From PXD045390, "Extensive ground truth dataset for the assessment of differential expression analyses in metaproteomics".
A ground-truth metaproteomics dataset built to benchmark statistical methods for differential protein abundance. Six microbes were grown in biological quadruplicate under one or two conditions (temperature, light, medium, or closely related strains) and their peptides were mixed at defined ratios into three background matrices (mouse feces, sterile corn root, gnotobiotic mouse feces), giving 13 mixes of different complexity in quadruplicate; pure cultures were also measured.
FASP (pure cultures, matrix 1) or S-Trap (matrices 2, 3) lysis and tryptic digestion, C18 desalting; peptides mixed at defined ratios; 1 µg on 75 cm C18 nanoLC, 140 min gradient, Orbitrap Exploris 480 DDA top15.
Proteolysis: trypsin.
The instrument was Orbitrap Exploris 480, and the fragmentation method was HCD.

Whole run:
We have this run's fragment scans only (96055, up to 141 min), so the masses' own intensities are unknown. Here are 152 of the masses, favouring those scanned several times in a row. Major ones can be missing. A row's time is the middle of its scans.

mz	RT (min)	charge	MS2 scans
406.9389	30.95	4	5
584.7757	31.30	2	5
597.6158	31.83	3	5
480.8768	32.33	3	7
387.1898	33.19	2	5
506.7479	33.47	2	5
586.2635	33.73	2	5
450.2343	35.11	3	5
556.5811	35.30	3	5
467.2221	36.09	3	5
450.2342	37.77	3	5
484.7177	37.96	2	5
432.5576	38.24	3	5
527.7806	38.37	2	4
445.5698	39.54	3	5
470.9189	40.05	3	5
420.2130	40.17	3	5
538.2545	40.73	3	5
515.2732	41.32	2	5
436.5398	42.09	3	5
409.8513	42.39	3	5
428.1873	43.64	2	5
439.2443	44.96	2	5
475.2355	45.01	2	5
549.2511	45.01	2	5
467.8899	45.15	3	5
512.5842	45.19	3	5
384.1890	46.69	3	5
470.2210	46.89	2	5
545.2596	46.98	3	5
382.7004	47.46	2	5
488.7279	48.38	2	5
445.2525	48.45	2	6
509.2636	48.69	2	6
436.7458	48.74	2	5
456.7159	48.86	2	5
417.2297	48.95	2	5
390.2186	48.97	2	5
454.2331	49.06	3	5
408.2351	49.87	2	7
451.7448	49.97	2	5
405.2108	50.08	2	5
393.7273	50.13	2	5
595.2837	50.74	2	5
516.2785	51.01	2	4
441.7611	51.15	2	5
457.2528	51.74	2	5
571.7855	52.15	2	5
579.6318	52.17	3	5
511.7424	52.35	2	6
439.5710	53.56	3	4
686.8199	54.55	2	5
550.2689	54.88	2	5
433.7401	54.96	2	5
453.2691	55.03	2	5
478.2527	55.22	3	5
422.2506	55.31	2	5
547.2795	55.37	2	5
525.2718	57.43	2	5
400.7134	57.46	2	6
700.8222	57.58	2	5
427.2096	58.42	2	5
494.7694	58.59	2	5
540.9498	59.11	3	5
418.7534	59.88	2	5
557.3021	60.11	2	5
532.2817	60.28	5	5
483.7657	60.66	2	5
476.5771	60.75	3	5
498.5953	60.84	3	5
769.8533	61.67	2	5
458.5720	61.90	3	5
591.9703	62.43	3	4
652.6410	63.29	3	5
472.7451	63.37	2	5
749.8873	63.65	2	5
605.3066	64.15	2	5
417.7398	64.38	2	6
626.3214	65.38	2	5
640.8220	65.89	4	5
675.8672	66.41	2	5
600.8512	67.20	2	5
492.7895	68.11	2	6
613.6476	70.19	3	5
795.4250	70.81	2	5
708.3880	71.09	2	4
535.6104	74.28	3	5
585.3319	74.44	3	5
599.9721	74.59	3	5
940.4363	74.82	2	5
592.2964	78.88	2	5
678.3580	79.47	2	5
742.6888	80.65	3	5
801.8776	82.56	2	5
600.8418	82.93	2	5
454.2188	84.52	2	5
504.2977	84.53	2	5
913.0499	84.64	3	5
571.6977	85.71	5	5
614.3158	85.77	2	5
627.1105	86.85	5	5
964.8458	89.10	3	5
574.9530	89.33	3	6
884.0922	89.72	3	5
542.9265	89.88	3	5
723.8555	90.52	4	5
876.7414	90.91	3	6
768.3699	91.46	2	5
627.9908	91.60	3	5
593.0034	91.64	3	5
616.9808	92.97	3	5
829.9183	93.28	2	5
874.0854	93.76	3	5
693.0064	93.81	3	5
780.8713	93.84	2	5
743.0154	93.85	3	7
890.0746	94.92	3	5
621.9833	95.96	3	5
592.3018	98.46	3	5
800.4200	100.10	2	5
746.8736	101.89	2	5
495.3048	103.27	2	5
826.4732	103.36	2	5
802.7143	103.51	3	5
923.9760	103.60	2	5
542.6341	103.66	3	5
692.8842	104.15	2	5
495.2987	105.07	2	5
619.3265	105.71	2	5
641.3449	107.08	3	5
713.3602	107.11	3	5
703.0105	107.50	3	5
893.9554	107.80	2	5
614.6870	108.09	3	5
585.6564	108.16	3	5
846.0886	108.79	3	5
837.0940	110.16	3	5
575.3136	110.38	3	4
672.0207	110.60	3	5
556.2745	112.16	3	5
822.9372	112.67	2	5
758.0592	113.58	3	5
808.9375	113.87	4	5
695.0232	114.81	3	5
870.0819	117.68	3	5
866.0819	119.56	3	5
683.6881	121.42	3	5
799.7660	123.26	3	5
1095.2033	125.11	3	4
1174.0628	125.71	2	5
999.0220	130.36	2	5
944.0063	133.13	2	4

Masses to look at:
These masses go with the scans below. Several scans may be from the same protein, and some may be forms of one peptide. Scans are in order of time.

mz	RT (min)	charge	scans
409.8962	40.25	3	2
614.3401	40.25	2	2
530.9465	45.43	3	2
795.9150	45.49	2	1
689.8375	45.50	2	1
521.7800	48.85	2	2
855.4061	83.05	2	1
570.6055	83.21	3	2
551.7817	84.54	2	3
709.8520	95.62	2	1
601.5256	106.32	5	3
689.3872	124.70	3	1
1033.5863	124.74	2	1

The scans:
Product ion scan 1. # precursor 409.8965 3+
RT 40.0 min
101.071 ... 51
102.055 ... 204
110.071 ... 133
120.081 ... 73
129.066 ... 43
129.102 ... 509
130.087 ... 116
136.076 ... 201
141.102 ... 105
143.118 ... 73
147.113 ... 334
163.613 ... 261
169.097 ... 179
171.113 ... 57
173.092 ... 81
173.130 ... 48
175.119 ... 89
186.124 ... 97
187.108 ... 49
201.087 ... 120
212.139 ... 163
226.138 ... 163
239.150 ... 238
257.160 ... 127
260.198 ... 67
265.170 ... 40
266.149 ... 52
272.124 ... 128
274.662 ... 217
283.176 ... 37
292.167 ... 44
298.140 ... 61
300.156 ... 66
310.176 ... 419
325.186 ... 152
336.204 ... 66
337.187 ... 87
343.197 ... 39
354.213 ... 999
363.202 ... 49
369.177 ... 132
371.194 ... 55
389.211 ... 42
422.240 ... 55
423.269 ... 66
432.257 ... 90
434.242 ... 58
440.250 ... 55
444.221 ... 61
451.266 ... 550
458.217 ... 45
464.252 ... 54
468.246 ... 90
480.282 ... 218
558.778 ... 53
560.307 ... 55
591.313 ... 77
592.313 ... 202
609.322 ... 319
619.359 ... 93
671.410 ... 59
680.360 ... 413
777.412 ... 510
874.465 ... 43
What each peak is: 102.055 is imm E, 120.081 is b3-H2O++, 129.102 is y1-H2O+, 130.087 is y1-NH3+, 136.076 is imm Y, 143.118 is int. AV-CO, 147.113 is y1+, 169.097 is b2-NH3+, 171.113 is int. AV, 173.092 is int. AE-CO, 186.124 is b2+, 201.087 is int. AE, 226.138 is b5++, 239.150 is b3-H2O+, 257.160 is b3+, 266.149 is b6-NH3++, 272.124 is int. AEA, 274.662 is b6++, 292.167 is y2-H2O+, 298.140 is int. PAE, 300.156 is int. EAV, 310.176 is y2+, 336.204 is b4-H2O+, 337.187 is b4-NH3+, 354.213 is b4+, 363.202 is int. APPP, 369.177 is int. PAEA, 371.194 is int. AEAV, 389.211 is y7++, 423.269 is a5+, 434.242 is b5-NH3+, 451.266 is b5+, 468.246 is int. PAEAV, 480.282 is y4+, 591.313 is y5-H2O+, 609.322 is y5+, 619.359 is b7+, 680.360 is y6+, 777.412 is y7+, 874.465 is y8+
Match: GKAPPPAEAVYK [99%]
Source protein: ABC transporter (BMW22_04105, A0A1L3ZGC2, Rhizobium leguminosarum)

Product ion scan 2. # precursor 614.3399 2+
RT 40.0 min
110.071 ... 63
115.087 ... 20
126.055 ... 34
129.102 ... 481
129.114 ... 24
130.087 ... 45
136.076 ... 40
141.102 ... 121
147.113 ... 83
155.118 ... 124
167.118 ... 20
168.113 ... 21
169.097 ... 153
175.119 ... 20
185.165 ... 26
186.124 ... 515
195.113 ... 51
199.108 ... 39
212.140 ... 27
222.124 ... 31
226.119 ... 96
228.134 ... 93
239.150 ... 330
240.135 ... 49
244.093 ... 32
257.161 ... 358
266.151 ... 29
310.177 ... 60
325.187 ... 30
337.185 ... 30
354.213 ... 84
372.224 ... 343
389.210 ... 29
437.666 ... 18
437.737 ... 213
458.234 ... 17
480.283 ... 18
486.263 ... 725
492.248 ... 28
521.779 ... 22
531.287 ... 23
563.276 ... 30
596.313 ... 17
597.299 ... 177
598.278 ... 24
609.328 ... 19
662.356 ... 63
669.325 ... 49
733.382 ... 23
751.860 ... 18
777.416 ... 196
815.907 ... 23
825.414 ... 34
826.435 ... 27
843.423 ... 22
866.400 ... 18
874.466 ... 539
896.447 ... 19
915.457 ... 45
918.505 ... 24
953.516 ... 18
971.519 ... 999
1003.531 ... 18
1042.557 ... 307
Same neutral mass as scan 1, at another charge and at about the same time. The peaks in common include scan 1's b4+, y1+, y2+, y4+, y5+, y7+, y7++ and y8+.
What each peak is: 129.102 is y1-H2O+, 130.087 is y1-NH3+, 136.076 is imm Y, 147.113 is y1+, 167.118 is int. PP-CO, 168.113 is b2-H2O+, 169.097 is b2-NH3+, 186.124 is b2+, 195.113 is int. PP, 239.150 is b3-H2O+, 240.135 is b3-NH3+, 257.161 is b3+, 266.151 is b6-NH3++, 310.177 is y2+, 337.185 is b4-NH3+, 354.213 is b4+, 389.210 is y7++, 437.737 is y8++, 480.283 is y4+, 486.263 is y9++, 492.248 is int. PPPAE, 521.779 is y10++, 531.287 is b6-NH3+, 609.328 is y5+, 662.356 is y6-H2O+, 777.416 is y7+, 874.466 is y8+, 918.505 is b10+, 953.516 is y9-H2O+, 971.519 is y9+, 1042.557 is y10+
Match: GKAPPPAEAVYK [99%]
Source protein: ABC transporter (BMW22_04105, A0A1L3ZGC2, Rhizobium leguminosarum)

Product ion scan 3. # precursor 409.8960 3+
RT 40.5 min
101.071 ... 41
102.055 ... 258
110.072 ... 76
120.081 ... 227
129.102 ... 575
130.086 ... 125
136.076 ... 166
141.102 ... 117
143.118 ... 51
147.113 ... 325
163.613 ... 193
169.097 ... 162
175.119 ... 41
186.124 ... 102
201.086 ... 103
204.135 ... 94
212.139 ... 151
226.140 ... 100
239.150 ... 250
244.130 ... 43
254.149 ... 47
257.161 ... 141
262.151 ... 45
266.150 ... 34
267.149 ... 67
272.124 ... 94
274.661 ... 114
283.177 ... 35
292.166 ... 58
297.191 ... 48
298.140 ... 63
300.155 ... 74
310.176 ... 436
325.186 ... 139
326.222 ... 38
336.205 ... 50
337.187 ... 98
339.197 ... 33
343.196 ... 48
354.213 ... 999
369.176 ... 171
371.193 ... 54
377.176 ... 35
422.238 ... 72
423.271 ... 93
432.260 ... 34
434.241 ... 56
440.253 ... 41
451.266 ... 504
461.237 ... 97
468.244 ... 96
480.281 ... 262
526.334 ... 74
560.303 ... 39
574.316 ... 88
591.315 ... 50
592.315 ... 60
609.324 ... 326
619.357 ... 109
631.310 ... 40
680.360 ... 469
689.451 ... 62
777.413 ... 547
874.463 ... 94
The same neutral mass as scan 2, at another charge and at about the same time. Recurring here: scan 2's b3+, b4+, y1+, y2+, y4+, y5+, y7+ and y8+.
What each peak is: 102.055 is imm E, 120.081 is b3-H2O++, 129.102 is y1-H2O+, 130.086 is y1-NH3+, 136.076 is imm Y, 147.113 is y1+, 169.097 is b2-NH3+, 186.124 is b2+, 201.086 is int. AE, 226.140 is b5++, 239.150 is b3-H2O+, 257.161 is b3+, 266.150 is b6-NH3++, 272.124 is int. AEA, 274.661 is b6++, 292.166 is y2-H2O+, 297.191 is int. KAP, 298.140 is int. PAE, 300.155 is int. EAV, 310.176 is y2+, 336.205 is b4-H2O+, 337.187 is b4-NH3+, 354.213 is b4+, 369.176 is int. PAEA, 371.193 is int. AEAV, 423.271 is a5+, 434.241 is b5-NH3+, 451.266 is b5+, 468.244 is int. PAEAV, 480.281 is y4+, 591.315 is y5-H2O+, 609.324 is y5+, 619.357 is b7+, 631.310 is int. PAEAVY, 680.360 is y6+, 777.413 is y7+, 874.463 is y8+
Match: GKAPPPAEAVYK [99%]
Source protein: ABC transporter (BMW22_04105, A0A1L3ZGC2, Rhizobium leguminosarum)

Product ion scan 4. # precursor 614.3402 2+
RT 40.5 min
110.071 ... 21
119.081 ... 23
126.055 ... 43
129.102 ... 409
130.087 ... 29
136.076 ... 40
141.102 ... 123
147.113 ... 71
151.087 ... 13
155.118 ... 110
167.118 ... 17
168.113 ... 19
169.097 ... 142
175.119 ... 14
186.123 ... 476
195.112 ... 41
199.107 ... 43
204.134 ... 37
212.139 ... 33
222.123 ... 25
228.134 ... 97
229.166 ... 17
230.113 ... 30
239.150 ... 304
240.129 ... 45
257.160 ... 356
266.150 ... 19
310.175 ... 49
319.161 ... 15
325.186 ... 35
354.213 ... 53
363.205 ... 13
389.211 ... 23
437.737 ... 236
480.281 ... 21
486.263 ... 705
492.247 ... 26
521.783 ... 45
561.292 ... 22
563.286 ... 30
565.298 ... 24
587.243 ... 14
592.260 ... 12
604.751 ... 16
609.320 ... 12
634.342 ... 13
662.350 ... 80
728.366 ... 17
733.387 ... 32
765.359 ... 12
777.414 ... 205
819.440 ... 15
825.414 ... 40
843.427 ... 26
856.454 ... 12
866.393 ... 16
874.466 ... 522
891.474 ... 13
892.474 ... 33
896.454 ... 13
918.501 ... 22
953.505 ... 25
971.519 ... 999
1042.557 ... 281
The same neutral mass as scan 3, in a different charge state and at about the same time. Shared peaks include scan 3's b3+, b4+, y1+, y2+, y4+, y5+, y7+ and y8+.
What each peak is: 129.102 is y1-H2O+, 130.087 is y1-NH3+, 136.076 is imm Y, 147.113 is y1+, 167.118 is int. PP-CO, 168.113 is b2-H2O+, 169.097 is b2-NH3+, 186.123 is b2+, 195.112 is int. PP, 229.166 is a3+, 239.150 is b3-H2O+, 257.160 is b3+, 266.150 is b6-NH3++, 310.175 is y2+, 354.213 is b4+, 363.205 is int. APPP, 389.211 is y7++, 437.737 is y8++, 480.281 is y4+, 486.263 is y9++, 492.247 is int. PPPAE, 521.783 is y10++, 563.286 is int. PPPAEA, 565.298 is int. PPAEAV, 609.320 is y5+, 662.350 is y6-H2O+, 777.414 is y7+, 819.440 is b9+, 856.454 is y8-H2O+, 874.466 is y8+, 918.501 is b10+, 953.505 is y9-H2O+, 971.519 is y9+, 1042.557 is y10+
Match: GKAPPPAEAVYK [99%]
Source protein: ABC transporter (BMW22_04105, A0A1L3ZGC2, Rhizobium leguminosarum)

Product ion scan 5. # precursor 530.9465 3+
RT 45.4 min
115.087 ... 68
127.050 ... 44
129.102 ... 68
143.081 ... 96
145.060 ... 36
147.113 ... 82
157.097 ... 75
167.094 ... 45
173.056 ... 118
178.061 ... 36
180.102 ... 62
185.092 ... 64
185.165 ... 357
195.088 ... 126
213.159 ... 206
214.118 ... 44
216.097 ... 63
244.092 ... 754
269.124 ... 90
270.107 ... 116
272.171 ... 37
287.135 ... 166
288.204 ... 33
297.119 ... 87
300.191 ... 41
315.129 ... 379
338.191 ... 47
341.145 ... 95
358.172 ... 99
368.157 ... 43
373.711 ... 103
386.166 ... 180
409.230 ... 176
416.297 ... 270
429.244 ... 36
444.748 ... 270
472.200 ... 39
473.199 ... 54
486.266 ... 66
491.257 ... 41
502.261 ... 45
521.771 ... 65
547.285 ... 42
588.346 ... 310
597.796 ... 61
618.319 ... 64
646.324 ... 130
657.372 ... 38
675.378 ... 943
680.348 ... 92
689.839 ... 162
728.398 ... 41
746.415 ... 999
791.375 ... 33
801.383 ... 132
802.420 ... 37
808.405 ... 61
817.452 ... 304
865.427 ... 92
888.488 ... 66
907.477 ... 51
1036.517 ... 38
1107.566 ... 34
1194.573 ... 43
What each peak is: 129.102 is y1-H2O+, 147.113 is y1+, 185.165 is a2+, 213.159 is b2+, 300.191 is b3+, 429.244 is y4+, 486.266 is y5+, 597.796 is y12++, 646.324 is y13++, 680.348 is y7+, 689.839 is y14++, 791.375 is y8-NH3+, 808.405 is y8+, 907.477 is y9+, 1036.517 is y10+, 1194.573 is y12+
Match: VLSPSAEVQGHGPGQK [99%]
Source protein: Gamma-butyrobetaine hydroxylase-like N-terminal domain-containing protein (RL2710, Q1MFS4, Rhizobium johnstonii)

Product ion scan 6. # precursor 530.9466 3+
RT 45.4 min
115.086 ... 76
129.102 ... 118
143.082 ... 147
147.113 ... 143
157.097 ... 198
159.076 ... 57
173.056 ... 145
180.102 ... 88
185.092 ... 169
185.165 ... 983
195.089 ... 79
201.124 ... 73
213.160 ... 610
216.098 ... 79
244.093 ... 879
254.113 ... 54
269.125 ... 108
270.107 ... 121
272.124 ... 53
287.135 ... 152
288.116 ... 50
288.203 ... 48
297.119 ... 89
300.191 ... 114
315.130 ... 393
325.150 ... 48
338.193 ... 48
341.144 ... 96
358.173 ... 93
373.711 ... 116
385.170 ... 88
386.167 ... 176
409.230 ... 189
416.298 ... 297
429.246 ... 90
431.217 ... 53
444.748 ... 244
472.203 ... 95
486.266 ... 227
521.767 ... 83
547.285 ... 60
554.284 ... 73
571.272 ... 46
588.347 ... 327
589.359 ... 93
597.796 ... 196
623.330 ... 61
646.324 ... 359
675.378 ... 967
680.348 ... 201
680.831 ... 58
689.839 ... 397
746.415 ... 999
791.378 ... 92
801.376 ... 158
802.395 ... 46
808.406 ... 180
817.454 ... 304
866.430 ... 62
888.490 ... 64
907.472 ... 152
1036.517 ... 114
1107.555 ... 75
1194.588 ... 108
The same precursor as scan 5 and at about the same time. Shared peaks include scan 5's y7+, y8+, y9+, y10+, y12+, y12++, y13++ and y14++.
What each peak is: 129.102 is y1-H2O+, 147.113 is y1+, 185.165 is a2+, 213.160 is b2+, 254.113 is int. SPS-H2O, 272.124 is int. SPS, 300.191 is b3+, 385.170 is int. PSAE, 429.246 is y4+, 431.217 is y13+++, 486.266 is y5+, 554.284 is y11++, 597.796 is y12++, 623.330 is y6+, 646.324 is y13++, 680.348 is y7+, 680.831 is y14-H2O++, 689.839 is y14++, 791.378 is y8-NH3+, 808.406 is y8+, 907.472 is y9+, 1036.517 is y10+, 1107.555 is y11+, 1194.588 is y12+
Match: VLSPSAEVQGHGPGQK [99%]
Source protein: Gamma-butyrobetaine hydroxylase-like N-terminal domain-containing protein (RL2710, Q1MFS4, Rhizobium johnstonii)

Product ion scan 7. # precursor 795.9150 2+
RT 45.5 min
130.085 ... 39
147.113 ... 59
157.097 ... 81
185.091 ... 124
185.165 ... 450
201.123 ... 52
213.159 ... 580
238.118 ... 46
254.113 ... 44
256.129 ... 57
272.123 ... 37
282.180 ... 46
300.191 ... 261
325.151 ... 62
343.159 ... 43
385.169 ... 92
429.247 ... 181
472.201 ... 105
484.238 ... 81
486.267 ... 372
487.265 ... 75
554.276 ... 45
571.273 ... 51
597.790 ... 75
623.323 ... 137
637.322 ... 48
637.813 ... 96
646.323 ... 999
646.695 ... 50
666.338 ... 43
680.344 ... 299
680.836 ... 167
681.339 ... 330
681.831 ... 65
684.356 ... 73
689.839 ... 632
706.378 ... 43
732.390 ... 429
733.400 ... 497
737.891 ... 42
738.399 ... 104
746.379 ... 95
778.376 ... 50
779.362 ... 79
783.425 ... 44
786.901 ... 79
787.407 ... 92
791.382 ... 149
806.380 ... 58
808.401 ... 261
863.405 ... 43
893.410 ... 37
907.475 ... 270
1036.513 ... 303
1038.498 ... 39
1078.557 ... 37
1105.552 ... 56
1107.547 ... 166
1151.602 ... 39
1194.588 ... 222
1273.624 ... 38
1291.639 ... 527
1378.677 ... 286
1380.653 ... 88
Same neutral mass as scan 5, in a different charge state and at about the same time. Shared peaks include that scan's y7+, y8+, y9+, y10+, y12+, y12++, y13++ and y14++.
What each peak is: 130.085 is y1-NH3+, 147.113 is y1+, 157.097 is int. SP-CO, 185.091 is int. SP, 185.165 is a2+, 201.123 is int. LS, 213.159 is b2+, 238.118 is int. PSA-H2O, 254.113 is int. SPS-H2O, 256.129 is int. PSA, 272.123 is int. SPS, 282.180 is b3-H2O+, 300.191 is b3+, 343.159 is int. SPSA, 385.169 is int. PSAE, 429.247 is y4+, 484.238 is int. PSAEV, 486.267 is y5+, 554.276 is y11++, 597.790 is y12++, 623.323 is y6+, 637.322 is y13-H2O++, 637.813 is y13-NH3++, 646.323 is y13++, 666.338 is b7-H2O+, 680.344 is y7+, 680.836 is y14-H2O++, 684.356 is b7+, 689.839 is y14++, 746.379 is y15++, 783.425 is b8+, 786.901 is precursor-H2O++, 787.407 is precursor-NH3++, 791.382 is y8-NH3+, 808.401 is y8+, 907.475 is y9+, 1036.513 is y10+, 1105.552 is b11+, 1107.547 is y11+, 1194.588 is y12+, 1273.624 is y13-H2O+, 1291.639 is y13+, 1378.677 is y14+
Match: VLSPSAEVQGHGPGQK [99%]
Source protein: Gamma-butyrobetaine hydroxylase-like N-terminal domain-containing protein (RL2710, Q1MFS4, Rhizobium johnstonii)

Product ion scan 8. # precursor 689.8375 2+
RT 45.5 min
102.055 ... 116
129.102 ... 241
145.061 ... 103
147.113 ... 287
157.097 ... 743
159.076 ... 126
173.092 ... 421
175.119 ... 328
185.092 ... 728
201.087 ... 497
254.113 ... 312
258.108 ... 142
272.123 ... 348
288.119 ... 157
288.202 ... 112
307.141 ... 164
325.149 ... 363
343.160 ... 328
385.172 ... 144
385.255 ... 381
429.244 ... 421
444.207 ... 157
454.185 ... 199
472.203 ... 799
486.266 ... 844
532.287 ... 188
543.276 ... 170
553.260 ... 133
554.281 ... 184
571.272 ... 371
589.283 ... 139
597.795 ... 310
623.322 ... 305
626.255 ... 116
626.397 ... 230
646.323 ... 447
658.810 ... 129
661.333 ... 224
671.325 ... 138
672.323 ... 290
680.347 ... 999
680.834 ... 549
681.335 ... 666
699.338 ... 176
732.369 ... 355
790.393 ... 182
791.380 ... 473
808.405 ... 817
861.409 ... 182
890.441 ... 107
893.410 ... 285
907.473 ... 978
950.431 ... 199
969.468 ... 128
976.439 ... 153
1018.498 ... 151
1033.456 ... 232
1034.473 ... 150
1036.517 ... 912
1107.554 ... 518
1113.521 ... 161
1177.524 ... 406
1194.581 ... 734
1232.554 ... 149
Relative to scan 7, this peptide measures about 212.15 Da lighter. Shared peaks include scan 7's y8+, y9+, y10+, y11+, y11++, y12+, y12++ and y13++. Shifted by that mass: that scan's b7+ to 472.203 (b5+ here), b8+ to 571.272 (b6+ here), b11+ to 893.410 (b9+ here).
What each peak is: 102.055 is imm E, 129.102 is y1-H2O+, 147.113 is y1+, 157.097 is a2+, 159.076 is int. SA, 173.092 is int. AE-CO, 185.092 is b2+, 201.087 is int. AE, 254.113 is b3-H2O+, 272.123 is b3+, 288.119 is int. SAE, 325.149 is b4-H2O+, 343.160 is b4+, 385.172 is int. PSAE, 429.244 is y4+, 444.207 is a5+, 472.203 is b5+, 486.266 is y5+, 543.276 is a6+, 553.260 is b6-H2O+, 554.281 is y11++, 571.272 is b6+, 589.283 is y12-NH3++, 597.795 is y12++, 623.322 is y6+, 646.323 is y13++, 680.347 is y7+, 680.834 is precursor-H2O++, 681.335 is precursor-H2O++ 13C, 791.380 is y8-NH3+, 808.405 is y8+, 890.441 is y9-NH3+, 893.410 is b9+, 907.473 is y9+, 950.431 is b10+, 1018.498 is y10-H2O+, 1036.517 is y10+, 1107.554 is y11+, 1194.581 is y12+, 1232.554 is b13+
Match: SPSAEVQGHGPGQK [99%]
Source protein: Gamma-butyrobetaine hydroxylase-like N-terminal domain-containing protein (RL2710, Q1MFS4, Rhizobium johnstonii)

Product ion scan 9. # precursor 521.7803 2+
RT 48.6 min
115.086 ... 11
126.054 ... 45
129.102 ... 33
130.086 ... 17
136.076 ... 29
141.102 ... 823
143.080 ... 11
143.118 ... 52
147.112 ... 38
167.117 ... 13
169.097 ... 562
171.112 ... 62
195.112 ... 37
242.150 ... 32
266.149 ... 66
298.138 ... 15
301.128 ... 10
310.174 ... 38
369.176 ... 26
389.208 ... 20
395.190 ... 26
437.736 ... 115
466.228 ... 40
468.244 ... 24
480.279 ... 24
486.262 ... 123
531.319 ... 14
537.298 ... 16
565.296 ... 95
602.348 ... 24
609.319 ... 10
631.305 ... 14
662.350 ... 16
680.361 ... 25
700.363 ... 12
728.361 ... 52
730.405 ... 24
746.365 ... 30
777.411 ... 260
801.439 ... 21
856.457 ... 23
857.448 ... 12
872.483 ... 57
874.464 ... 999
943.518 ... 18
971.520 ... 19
Relative to scan 2, the neutral mass is about 185.12 Da lighter. Recurring here: scan 2's y4+, y5+, y7+, y7++, y8+, y8++, y9+ and y9++. Shifted by that mass: that scan's b4+ to 169.097 (b2+ here).
What each peak is: 129.102 is y1-H2O+, 130.086 is y1-NH3+, 136.076 is imm Y, 141.102 is a2+, 147.112 is y1+, 167.117 is int. PP-CO, 169.097 is b2+, 195.112 is int. PP, 266.149 is b3+, 298.138 is int. PAE, 310.174 is y2+, 369.176 is int. PAEA, 389.208 is y7++, 395.190 is int. PPAE, 437.736 is y8++, 466.228 is int. PPAEA, 468.244 is int. PAEAV, 480.279 is y4+, 486.262 is y9++, 565.296 is int. PPAEAV, 609.319 is y5+, 631.305 is int. PAEAVY, 662.350 is y6-H2O+, 680.361 is y6+, 777.411 is y7+, 856.457 is y8-H2O+, 874.464 is y8+, 971.520 is y9+
Match: APPPAEAVYK [99%]
Source protein: ABC transporter (BMW22_04105, A0A1L3ZGC2, Rhizobium leguminosarum)
Likely co-fragmented peptide: VAAAQALAAEK, charge 2, m/z 521.80; its peaks: 171.112 is b2+, 242.150 is b3+, 602.348 is y6+, 730.405 is y7+, 801.439 is y8+, 872.483 is y9+, 943.518 is y10+

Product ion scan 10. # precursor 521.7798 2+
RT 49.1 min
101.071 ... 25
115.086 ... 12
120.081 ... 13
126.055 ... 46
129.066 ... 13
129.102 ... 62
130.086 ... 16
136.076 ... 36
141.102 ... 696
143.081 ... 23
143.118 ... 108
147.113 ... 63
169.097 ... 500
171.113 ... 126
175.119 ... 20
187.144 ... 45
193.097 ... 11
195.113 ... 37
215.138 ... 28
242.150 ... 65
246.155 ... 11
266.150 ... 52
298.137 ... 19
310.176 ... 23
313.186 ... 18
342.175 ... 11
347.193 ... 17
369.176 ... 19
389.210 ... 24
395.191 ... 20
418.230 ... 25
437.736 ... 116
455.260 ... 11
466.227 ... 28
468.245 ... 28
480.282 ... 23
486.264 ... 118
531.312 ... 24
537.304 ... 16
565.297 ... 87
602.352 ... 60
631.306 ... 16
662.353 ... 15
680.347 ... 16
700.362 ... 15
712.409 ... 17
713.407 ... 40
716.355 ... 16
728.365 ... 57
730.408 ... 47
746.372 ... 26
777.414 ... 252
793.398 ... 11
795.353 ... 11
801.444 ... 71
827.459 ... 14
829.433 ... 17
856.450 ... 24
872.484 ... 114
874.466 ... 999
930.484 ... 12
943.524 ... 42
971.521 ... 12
The same precursor as scan 9 and at about the same time. Recurring here: that scan's y2+, y4+, y7+, y7++, y8+, y8++, y9+ and y9++.
What each peak is: 129.102 is y1-H2O+, 130.086 is y1-NH3+, 136.076 is imm Y, 141.102 is a2+, 143.118 is int. AV-CO, 147.113 is y1+, 169.097 is b2+, 171.113 is int. AV, 195.113 is int. PP, 266.150 is b3+, 298.137 is int. PAE, 310.176 is y2+, 369.176 is int. PAEA, 389.210 is y7++, 395.191 is int. PPAE, 437.736 is y8++, 466.227 is int. PPAEA, 468.245 is int. PAEAV, 480.282 is y4+, 486.264 is y9++, 565.297 is int. PPAEAV, 631.306 is int. PAEAVY, 662.353 is y6-H2O+, 777.414 is y7+, 856.450 is y8-H2O+, 874.466 is y8+, 971.521 is y9+
Match: APPPAEAVYK [99%]
Source protein: ABC transporter (BMW22_04105, A0A1L3ZGC2, Rhizobium leguminosarum)

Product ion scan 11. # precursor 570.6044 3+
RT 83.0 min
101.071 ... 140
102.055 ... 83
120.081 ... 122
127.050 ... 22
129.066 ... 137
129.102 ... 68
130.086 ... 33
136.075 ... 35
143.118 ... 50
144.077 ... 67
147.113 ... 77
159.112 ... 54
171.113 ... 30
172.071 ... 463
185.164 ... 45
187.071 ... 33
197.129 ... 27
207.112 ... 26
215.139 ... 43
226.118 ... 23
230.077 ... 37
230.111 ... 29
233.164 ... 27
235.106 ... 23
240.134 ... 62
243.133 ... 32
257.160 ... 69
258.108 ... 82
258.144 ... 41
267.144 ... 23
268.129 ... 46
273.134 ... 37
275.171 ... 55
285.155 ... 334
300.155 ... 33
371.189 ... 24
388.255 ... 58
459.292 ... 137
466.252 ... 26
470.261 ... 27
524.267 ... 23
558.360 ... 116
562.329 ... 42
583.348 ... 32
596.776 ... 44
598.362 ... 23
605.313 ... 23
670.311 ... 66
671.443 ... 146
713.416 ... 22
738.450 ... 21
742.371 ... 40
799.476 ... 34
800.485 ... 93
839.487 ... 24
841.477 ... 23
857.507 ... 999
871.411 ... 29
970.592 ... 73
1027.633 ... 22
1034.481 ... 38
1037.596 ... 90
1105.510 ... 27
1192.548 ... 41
What each peak is: 101.071 is a2+, 102.055 is imm E, 120.081 is imm F, 129.066 is b2+, 129.102 is y1-H2O+, 130.086 is y1-NH3+, 136.075 is imm Y, 147.113 is y1+, 230.111 is a3+, 258.108 is b3+, 258.144 is y2-H2O+, 371.189 is b4+, 596.776 is y10++, 605.313 is y5+, 670.311 is y11++, 742.371 is y6+, 871.411 is y7+, 1034.481 is y8+, 1192.548 is y10+
Match: GAELFSAYEHELSEK [99%]
Source protein: Gamma-butyrobetaine hydroxylase-like N-terminal domain-containing protein (RL2710, Q1MFS4, Rhizobium johnstonii)
Likely co-fragmented peptide: NGIGELVALQK, charge 2, m/z 571.33; its peaks: 172.071 is b2+, 275.171 is y2+, 285.155 is b3+, 388.255 is y3+, 459.292 is y4+, 558.360 is y5+, 671.443 is y6+, 800.485 is y7+, 857.507 is y8+, 970.592 is y9+

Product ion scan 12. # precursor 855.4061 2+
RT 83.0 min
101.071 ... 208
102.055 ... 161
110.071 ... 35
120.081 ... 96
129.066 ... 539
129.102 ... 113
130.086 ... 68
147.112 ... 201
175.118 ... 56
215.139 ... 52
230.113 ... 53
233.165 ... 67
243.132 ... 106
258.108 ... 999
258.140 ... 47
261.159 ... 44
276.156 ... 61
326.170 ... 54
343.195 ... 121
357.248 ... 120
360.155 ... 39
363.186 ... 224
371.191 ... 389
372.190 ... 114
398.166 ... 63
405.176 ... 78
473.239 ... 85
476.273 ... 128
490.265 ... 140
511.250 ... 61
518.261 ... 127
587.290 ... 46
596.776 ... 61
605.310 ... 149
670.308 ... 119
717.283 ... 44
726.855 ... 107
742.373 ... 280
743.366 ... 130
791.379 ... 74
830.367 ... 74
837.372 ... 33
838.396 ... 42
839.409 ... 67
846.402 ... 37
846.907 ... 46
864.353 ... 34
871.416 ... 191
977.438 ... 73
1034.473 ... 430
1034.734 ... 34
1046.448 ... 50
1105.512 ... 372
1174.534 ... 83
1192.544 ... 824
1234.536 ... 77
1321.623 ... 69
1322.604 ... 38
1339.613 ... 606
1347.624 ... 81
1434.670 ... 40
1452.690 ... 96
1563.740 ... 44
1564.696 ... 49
The same neutral mass as scan 11, at another charge and at about the same time. Shared peaks include that scan's y1+, y5+, y6+, y7+, y8+, y10+, y10++ and y11++.
What each peak is: 101.071 is a2+, 102.055 is imm E, 110.071 is imm H, 120.081 is imm F, 129.066 is b2+, 129.102 is y1-H2O+, 130.086 is y1-NH3+, 147.112 is y1+, 215.139 is int. EL-CO, 230.113 is a3+, 233.165 is int. LF-CO, 243.132 is int. EL, 258.108 is b3+, 258.140 is y2-H2O+, 261.159 is int. LF, 276.156 is y2+, 343.195 is a4+, 363.186 is y3+, 371.191 is b4+, 476.273 is y4+, 490.265 is a5+, 518.261 is b5+, 587.290 is b6-H2O+, 596.776 is y10++, 605.310 is y5+, 670.308 is y11++, 726.855 is y12++, 742.373 is y6+, 791.379 is y13++, 846.402 is precursor-H2O++, 846.907 is precursor-H2O++ 13C, 871.416 is y7+, 1034.473 is y8+, 1105.512 is b10+, 1174.534 is y10-H2O+, 1192.544 is y10+, 1234.536 is b11+, 1321.623 is y11-H2O+, 1322.604 is y11-NH3+, 1339.613 is y11+, 1347.624 is b12+, 1434.670 is b13+, 1452.690 is y12+, 1563.740 is y13-H2O+, 1564.696 is y13-NH3+
Match: GAELFSAYEHELSEK [99%]
Source protein: Gamma-butyrobetaine hydroxylase-like N-terminal domain-containing protein (RL2710, Q1MFS4, Rhizobium johnstonii)

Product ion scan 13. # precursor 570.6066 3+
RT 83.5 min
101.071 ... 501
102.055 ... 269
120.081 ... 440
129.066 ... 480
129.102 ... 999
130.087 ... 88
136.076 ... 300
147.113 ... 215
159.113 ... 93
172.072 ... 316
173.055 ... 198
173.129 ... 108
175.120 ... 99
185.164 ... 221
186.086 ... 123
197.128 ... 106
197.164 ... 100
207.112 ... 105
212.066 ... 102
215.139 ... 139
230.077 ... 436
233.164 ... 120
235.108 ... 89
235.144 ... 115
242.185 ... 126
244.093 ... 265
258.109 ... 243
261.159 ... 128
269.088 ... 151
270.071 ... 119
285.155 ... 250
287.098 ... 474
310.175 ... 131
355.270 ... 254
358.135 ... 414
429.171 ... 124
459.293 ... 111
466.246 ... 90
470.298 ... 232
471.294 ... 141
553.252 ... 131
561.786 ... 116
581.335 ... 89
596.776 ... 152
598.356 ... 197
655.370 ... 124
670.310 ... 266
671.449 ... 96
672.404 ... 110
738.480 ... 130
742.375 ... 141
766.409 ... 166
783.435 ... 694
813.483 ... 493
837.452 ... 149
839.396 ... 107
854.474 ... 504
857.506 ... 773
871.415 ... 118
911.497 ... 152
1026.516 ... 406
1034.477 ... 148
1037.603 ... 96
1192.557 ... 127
The same neutral mass as scan 12, in a different charge state and at about the same time. Recurring here: scan 12's b3+, y1+, y6+, y7+, y8+, y10+, y10++ and y11++.
What each peak is: 101.071 is a2+, 102.055 is imm E, 120.081 is imm F, 129.066 is b2+, 129.102 is y1-H2O+, 130.087 is y1-NH3+, 136.076 is imm Y, 147.113 is y1+, 258.109 is b3+, 553.252 is b10++, 596.776 is y10++, 670.310 is y11++, 742.375 is y6+, 839.396 is b8+, 871.415 is y7+, 1034.477 is y8+, 1192.557 is y10+
Match: GAELFSAYEHELSEK [99%]
Source protein: Gamma-butyrobetaine hydroxylase-like N-terminal domain-containing protein (RL2710, Q1MFS4, Rhizobium johnstonii)
Likely co-fragmented peptide: NGIGELVALQK, charge 2, m/z 571.33; its peaks: 172.072 is b2+, 285.155 is b3+, 459.293 is y4+, 671.449 is y6+, 857.506 is y8+

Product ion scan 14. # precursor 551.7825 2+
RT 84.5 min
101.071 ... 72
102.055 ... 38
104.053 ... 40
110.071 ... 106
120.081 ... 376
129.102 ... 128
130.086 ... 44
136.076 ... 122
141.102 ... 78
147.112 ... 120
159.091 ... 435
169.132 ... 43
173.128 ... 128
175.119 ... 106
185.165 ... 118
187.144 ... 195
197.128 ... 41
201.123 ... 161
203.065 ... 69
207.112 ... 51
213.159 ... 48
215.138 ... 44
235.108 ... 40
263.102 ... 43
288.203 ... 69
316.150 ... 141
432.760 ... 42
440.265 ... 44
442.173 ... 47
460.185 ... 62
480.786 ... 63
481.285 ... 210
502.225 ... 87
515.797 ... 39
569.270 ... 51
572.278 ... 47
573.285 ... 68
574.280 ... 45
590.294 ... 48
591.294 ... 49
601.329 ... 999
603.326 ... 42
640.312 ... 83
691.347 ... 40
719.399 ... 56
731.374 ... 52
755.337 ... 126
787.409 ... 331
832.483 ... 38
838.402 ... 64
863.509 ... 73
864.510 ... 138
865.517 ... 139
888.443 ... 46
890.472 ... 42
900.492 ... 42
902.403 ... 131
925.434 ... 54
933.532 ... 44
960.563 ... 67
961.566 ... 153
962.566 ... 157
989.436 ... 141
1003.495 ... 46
What each peak is: 102.055 is imm E, 159.091 is imm W, 175.119 is y1+, 203.065 is b2+, 288.203 is y2+, 316.150 is b3+, 502.225 is b4+, 601.329 is y5+, 787.409 is y6+, 900.492 is y7+
Match: SDIWPSELR [99%]
Source protein: Gamma-butyrobetaine hydroxylase-like N-terminal domain-containing protein (RL2710, Q1MFS4, Rhizobium johnstonii)
Likely co-fragmented peptide: LSFDAFM[Oxidation]QK, charge 2, m/z 551.76; its peaks: 147.112 is y1+, 201.123 is b2+, 640.312 is y5+, 755.337 is y6+, 902.403 is y7+, 989.436 is y8+

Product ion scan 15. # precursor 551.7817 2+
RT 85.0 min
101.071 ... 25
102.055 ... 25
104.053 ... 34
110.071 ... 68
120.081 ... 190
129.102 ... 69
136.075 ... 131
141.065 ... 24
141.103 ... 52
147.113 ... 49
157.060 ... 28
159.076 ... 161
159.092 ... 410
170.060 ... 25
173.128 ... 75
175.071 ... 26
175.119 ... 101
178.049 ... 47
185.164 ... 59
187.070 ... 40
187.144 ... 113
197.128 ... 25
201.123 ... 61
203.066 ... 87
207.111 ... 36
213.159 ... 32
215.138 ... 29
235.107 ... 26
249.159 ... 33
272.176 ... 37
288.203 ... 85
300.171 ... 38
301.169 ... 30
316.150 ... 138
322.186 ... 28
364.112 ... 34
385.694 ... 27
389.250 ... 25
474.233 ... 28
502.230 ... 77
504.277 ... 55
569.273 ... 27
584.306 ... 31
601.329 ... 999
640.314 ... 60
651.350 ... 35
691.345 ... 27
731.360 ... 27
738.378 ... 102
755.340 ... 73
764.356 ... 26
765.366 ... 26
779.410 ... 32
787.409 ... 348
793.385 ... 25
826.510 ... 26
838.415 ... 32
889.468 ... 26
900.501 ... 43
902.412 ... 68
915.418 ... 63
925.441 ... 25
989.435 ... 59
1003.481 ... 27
Same precursor as scan 14 and at about the same time. The peaks in common include that scan's b2+, b3+, b4+, y1+, y2+, y5+, y6+ and y7+.
What each peak is: 102.055 is imm E, 159.092 is imm W, 175.071 is a2+, 175.119 is y1+, 203.066 is b2+, 272.176 is int. IW-CO, 288.203 is y2+, 300.171 is int. IW, 301.169 is y5++, 316.150 is b3+, 385.694 is y6-NH3++, 474.233 is a4+, 502.230 is b4+, 504.277 is y4+, 584.306 is y5-NH3+, 601.329 is y5+, 787.409 is y6+, 900.501 is y7+
Match: SDIWPSELR [99%]
Source protein: Gamma-butyrobetaine hydroxylase-like N-terminal domain-containing protein (RL2710, Q1MFS4, Rhizobium johnstonii)

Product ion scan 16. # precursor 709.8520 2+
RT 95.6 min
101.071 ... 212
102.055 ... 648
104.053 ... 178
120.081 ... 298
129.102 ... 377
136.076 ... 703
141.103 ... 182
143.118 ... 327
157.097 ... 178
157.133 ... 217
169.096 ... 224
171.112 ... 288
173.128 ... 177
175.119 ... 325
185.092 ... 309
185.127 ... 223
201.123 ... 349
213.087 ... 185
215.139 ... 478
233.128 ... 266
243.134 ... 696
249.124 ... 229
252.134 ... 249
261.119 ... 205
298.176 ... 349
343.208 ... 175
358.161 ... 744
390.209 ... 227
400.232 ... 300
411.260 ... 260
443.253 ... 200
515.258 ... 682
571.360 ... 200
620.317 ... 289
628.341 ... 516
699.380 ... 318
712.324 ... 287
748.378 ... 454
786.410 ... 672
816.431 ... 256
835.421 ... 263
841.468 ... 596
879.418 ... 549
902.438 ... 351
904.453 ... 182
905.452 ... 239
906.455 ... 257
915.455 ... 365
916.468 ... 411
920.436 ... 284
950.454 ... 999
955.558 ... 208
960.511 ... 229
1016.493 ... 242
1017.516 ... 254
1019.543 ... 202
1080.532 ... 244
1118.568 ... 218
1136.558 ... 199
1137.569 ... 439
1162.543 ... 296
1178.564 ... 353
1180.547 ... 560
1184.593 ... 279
What each peak is: nothing assigned
Match: unknown
Some peaks fit a peptide that may have been co-isolated: LEDIAMQMVTGGR, charge 2, m/z 710.85; its peaks: 175.119 is y1+, 243.134 is b2+, 358.161 is b3+, 390.209 is y4+, 620.317 is y6+, 748.378 is y7+, 879.418 is y8+, 950.454 is y9+, 1178.564 is y11+

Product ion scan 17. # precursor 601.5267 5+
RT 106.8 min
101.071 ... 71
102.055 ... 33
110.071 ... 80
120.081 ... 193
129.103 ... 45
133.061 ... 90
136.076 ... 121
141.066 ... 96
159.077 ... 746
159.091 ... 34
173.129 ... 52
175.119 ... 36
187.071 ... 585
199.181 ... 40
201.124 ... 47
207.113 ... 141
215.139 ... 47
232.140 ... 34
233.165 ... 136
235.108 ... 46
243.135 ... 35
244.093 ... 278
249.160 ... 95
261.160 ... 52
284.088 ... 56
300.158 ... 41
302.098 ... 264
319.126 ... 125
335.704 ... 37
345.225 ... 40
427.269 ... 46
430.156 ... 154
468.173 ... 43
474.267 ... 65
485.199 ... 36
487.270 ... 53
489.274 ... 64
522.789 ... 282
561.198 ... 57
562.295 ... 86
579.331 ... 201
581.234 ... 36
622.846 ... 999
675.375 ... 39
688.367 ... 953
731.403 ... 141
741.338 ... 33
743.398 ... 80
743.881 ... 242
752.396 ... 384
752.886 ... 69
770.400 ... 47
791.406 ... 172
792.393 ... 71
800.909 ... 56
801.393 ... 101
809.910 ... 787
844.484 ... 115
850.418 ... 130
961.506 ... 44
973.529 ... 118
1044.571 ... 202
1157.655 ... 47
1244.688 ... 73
What each peak is: nothing assigned
Match: none found
Some peaks fit a peptide that may have been co-isolated: DADQMSIAEIEKELGR, charge 3, m/z 602.30; its peaks: 175.119 is y1+, 187.071 is b2+, 232.140 is y2+, 302.098 is b3+, 345.225 is y3+, 430.156 is b4+, 474.267 is y4+, 561.198 is b5+, 731.403 is y6+, 844.484 is y7+, 973.529 is y8+, 1044.571 is y9+, 1157.655 is y10+, 1244.688 is y11+

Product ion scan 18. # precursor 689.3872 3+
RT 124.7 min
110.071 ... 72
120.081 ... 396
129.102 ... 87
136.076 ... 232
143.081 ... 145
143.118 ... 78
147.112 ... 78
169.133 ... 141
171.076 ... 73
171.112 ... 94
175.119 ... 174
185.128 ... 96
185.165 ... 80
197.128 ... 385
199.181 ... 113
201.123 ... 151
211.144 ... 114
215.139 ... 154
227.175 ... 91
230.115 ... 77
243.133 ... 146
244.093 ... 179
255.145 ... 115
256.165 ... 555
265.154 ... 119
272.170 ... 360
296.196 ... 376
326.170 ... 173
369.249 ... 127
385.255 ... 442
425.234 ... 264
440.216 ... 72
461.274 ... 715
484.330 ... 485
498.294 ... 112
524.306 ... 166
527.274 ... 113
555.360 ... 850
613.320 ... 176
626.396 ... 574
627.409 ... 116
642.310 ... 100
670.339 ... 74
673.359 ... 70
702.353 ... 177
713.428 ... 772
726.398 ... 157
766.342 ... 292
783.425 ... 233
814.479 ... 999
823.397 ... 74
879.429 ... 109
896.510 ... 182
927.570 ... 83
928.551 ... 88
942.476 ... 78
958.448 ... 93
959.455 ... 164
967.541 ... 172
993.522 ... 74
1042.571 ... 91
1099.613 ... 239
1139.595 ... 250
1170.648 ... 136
What each peak is: 143.081 is b2+, 143.118 is int. LG-CO, 171.112 is int. LG, 175.119 is y1+, 185.128 is int. AL, 197.128 is int. IT-H2O, 199.181 is int. LL-CO, 211.144 is int. IP, 215.139 is int. IT, 227.175 is int. LL, 230.115 is int. SAA, 243.133 is int. LE, 244.093 is int. AGD, 255.145 is y2-NH3+, 256.165 is b3+, 272.170 is y2+, 369.249 is b4+, 385.255 is y3+, 484.330 is y4+, 498.294 is b5+, 555.360 is y5+, 613.320 is b6+, 626.396 is y6+, 713.428 is y7+, 726.398 is b7+, 783.425 is b8+, 814.479 is y8+, 896.510 is b9+, 927.570 is y9+, 967.541 is b10+, 1042.571 is y10+, 1099.613 is y11+, 1139.595 is b12+, 1170.648 is y12+
Match: AALLEDLGLAGDITSAAVIPR [99%]
Source protein: Probable nicotinate-nucleotide pyrophosphorylase [carboxylating] (nadC, Q1M5C0, Rhizobium johnstonii)

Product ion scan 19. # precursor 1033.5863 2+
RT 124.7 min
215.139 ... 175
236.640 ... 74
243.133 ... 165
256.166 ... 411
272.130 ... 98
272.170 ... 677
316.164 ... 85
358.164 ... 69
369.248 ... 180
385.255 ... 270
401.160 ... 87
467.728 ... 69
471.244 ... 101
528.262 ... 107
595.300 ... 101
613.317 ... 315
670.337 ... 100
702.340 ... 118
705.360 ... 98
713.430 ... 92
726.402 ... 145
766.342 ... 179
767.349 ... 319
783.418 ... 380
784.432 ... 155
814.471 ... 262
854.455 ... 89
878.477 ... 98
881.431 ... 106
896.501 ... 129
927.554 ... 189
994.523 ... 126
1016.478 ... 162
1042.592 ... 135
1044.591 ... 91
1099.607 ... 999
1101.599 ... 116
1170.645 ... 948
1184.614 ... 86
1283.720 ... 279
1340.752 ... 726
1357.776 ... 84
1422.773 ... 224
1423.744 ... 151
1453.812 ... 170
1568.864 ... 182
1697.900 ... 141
Same neutral mass as scan 18, in a different charge state and at about the same time. Recurring here: scan 18's y2+, y3+, y7+, y8+, y9+, y10+, y11+ and y12+.
What each peak is: 215.139 is int. IT, 243.133 is int. LE, 256.166 is b3+, 272.170 is y2+, 369.248 is b4+, 385.255 is y3+, 471.244 is int. LLED, 595.300 is b6-H2O+, 613.317 is b6+, 713.430 is y7+, 726.402 is b7+, 783.418 is b8+, 814.471 is y8+, 896.501 is b9+, 927.554 is y9+, 1042.592 is y10+, 1099.607 is y11+, 1170.645 is y12+, 1283.720 is y13+, 1340.752 is y14+, 1453.812 is y15+, 1568.864 is y16+, 1697.900 is y17+
Match: AALLEDLGLAGDITSAAVIPR [90%]
Source protein: Probable nicotinate-nucleotide pyrophosphorylase [carboxylating] (nadC, Q1M5C0, Rhizobium johnstonii)

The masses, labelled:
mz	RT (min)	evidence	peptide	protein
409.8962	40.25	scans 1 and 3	GKAPPPAEAVYK	ABC transporter (A0A1L3ZGC2)
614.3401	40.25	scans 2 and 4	GKAPPPAEAVYK	ABC transporter (A0A1L3ZGC2)
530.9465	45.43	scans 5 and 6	VLSPSAEVQGHGPGQK	Gamma-butyrobetaine hydroxylase-like N-terminal domain-containing protein (Q1MFS4)
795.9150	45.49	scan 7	VLSPSAEVQGHGPGQK	Gamma-butyrobetaine hydroxylase-like N-terminal domain-containing protein (Q1MFS4)
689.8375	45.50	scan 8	SPSAEVQGHGPGQK	Gamma-butyrobetaine hydroxylase-like N-terminal domain-containing protein (Q1MFS4)
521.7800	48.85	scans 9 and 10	APPPAEAVYK	ABC transporter (A0A1L3ZGC2)
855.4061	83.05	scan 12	GAELFSAYEHELSEK	Gamma-butyrobetaine hydroxylase-like N-terminal domain-containing protein (Q1MFS4)
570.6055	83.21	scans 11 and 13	GAELFSAYEHELSEK	Gamma-butyrobetaine hydroxylase-like N-terminal domain-containing protein (Q1MFS4)
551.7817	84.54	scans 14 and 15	SDIWPSELR	Gamma-butyrobetaine hydroxylase-like N-terminal domain-containing protein (Q1MFS4)
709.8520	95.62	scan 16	unknown	-
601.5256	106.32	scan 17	unknown	-
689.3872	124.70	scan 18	AALLEDLGLAGDITSAAVIPR	nadC
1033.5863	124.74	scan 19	AALLEDLGLAGDITSAAVIPR	nadC

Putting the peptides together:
- Scans 1, 2, 3, 4, 9 and 10: 2 peptides of ABC transporter (BMW22_04105, A0A1L3ZGC2, Rhizobium leguminosarum). These scans cover residues 28-39 of its 39 residues.
- Scans 5, 6, 7, 8, 11, 12, 13, 14 and 15: 4 peptides of Gamma-butyrobetaine hydroxylase-like N-terminal domain-containing protein (RL2710, Q1MFS4, Rhizobium johnstonii). These scans cover residues 3-11, 38-53 and 100-114 of its 125 residues.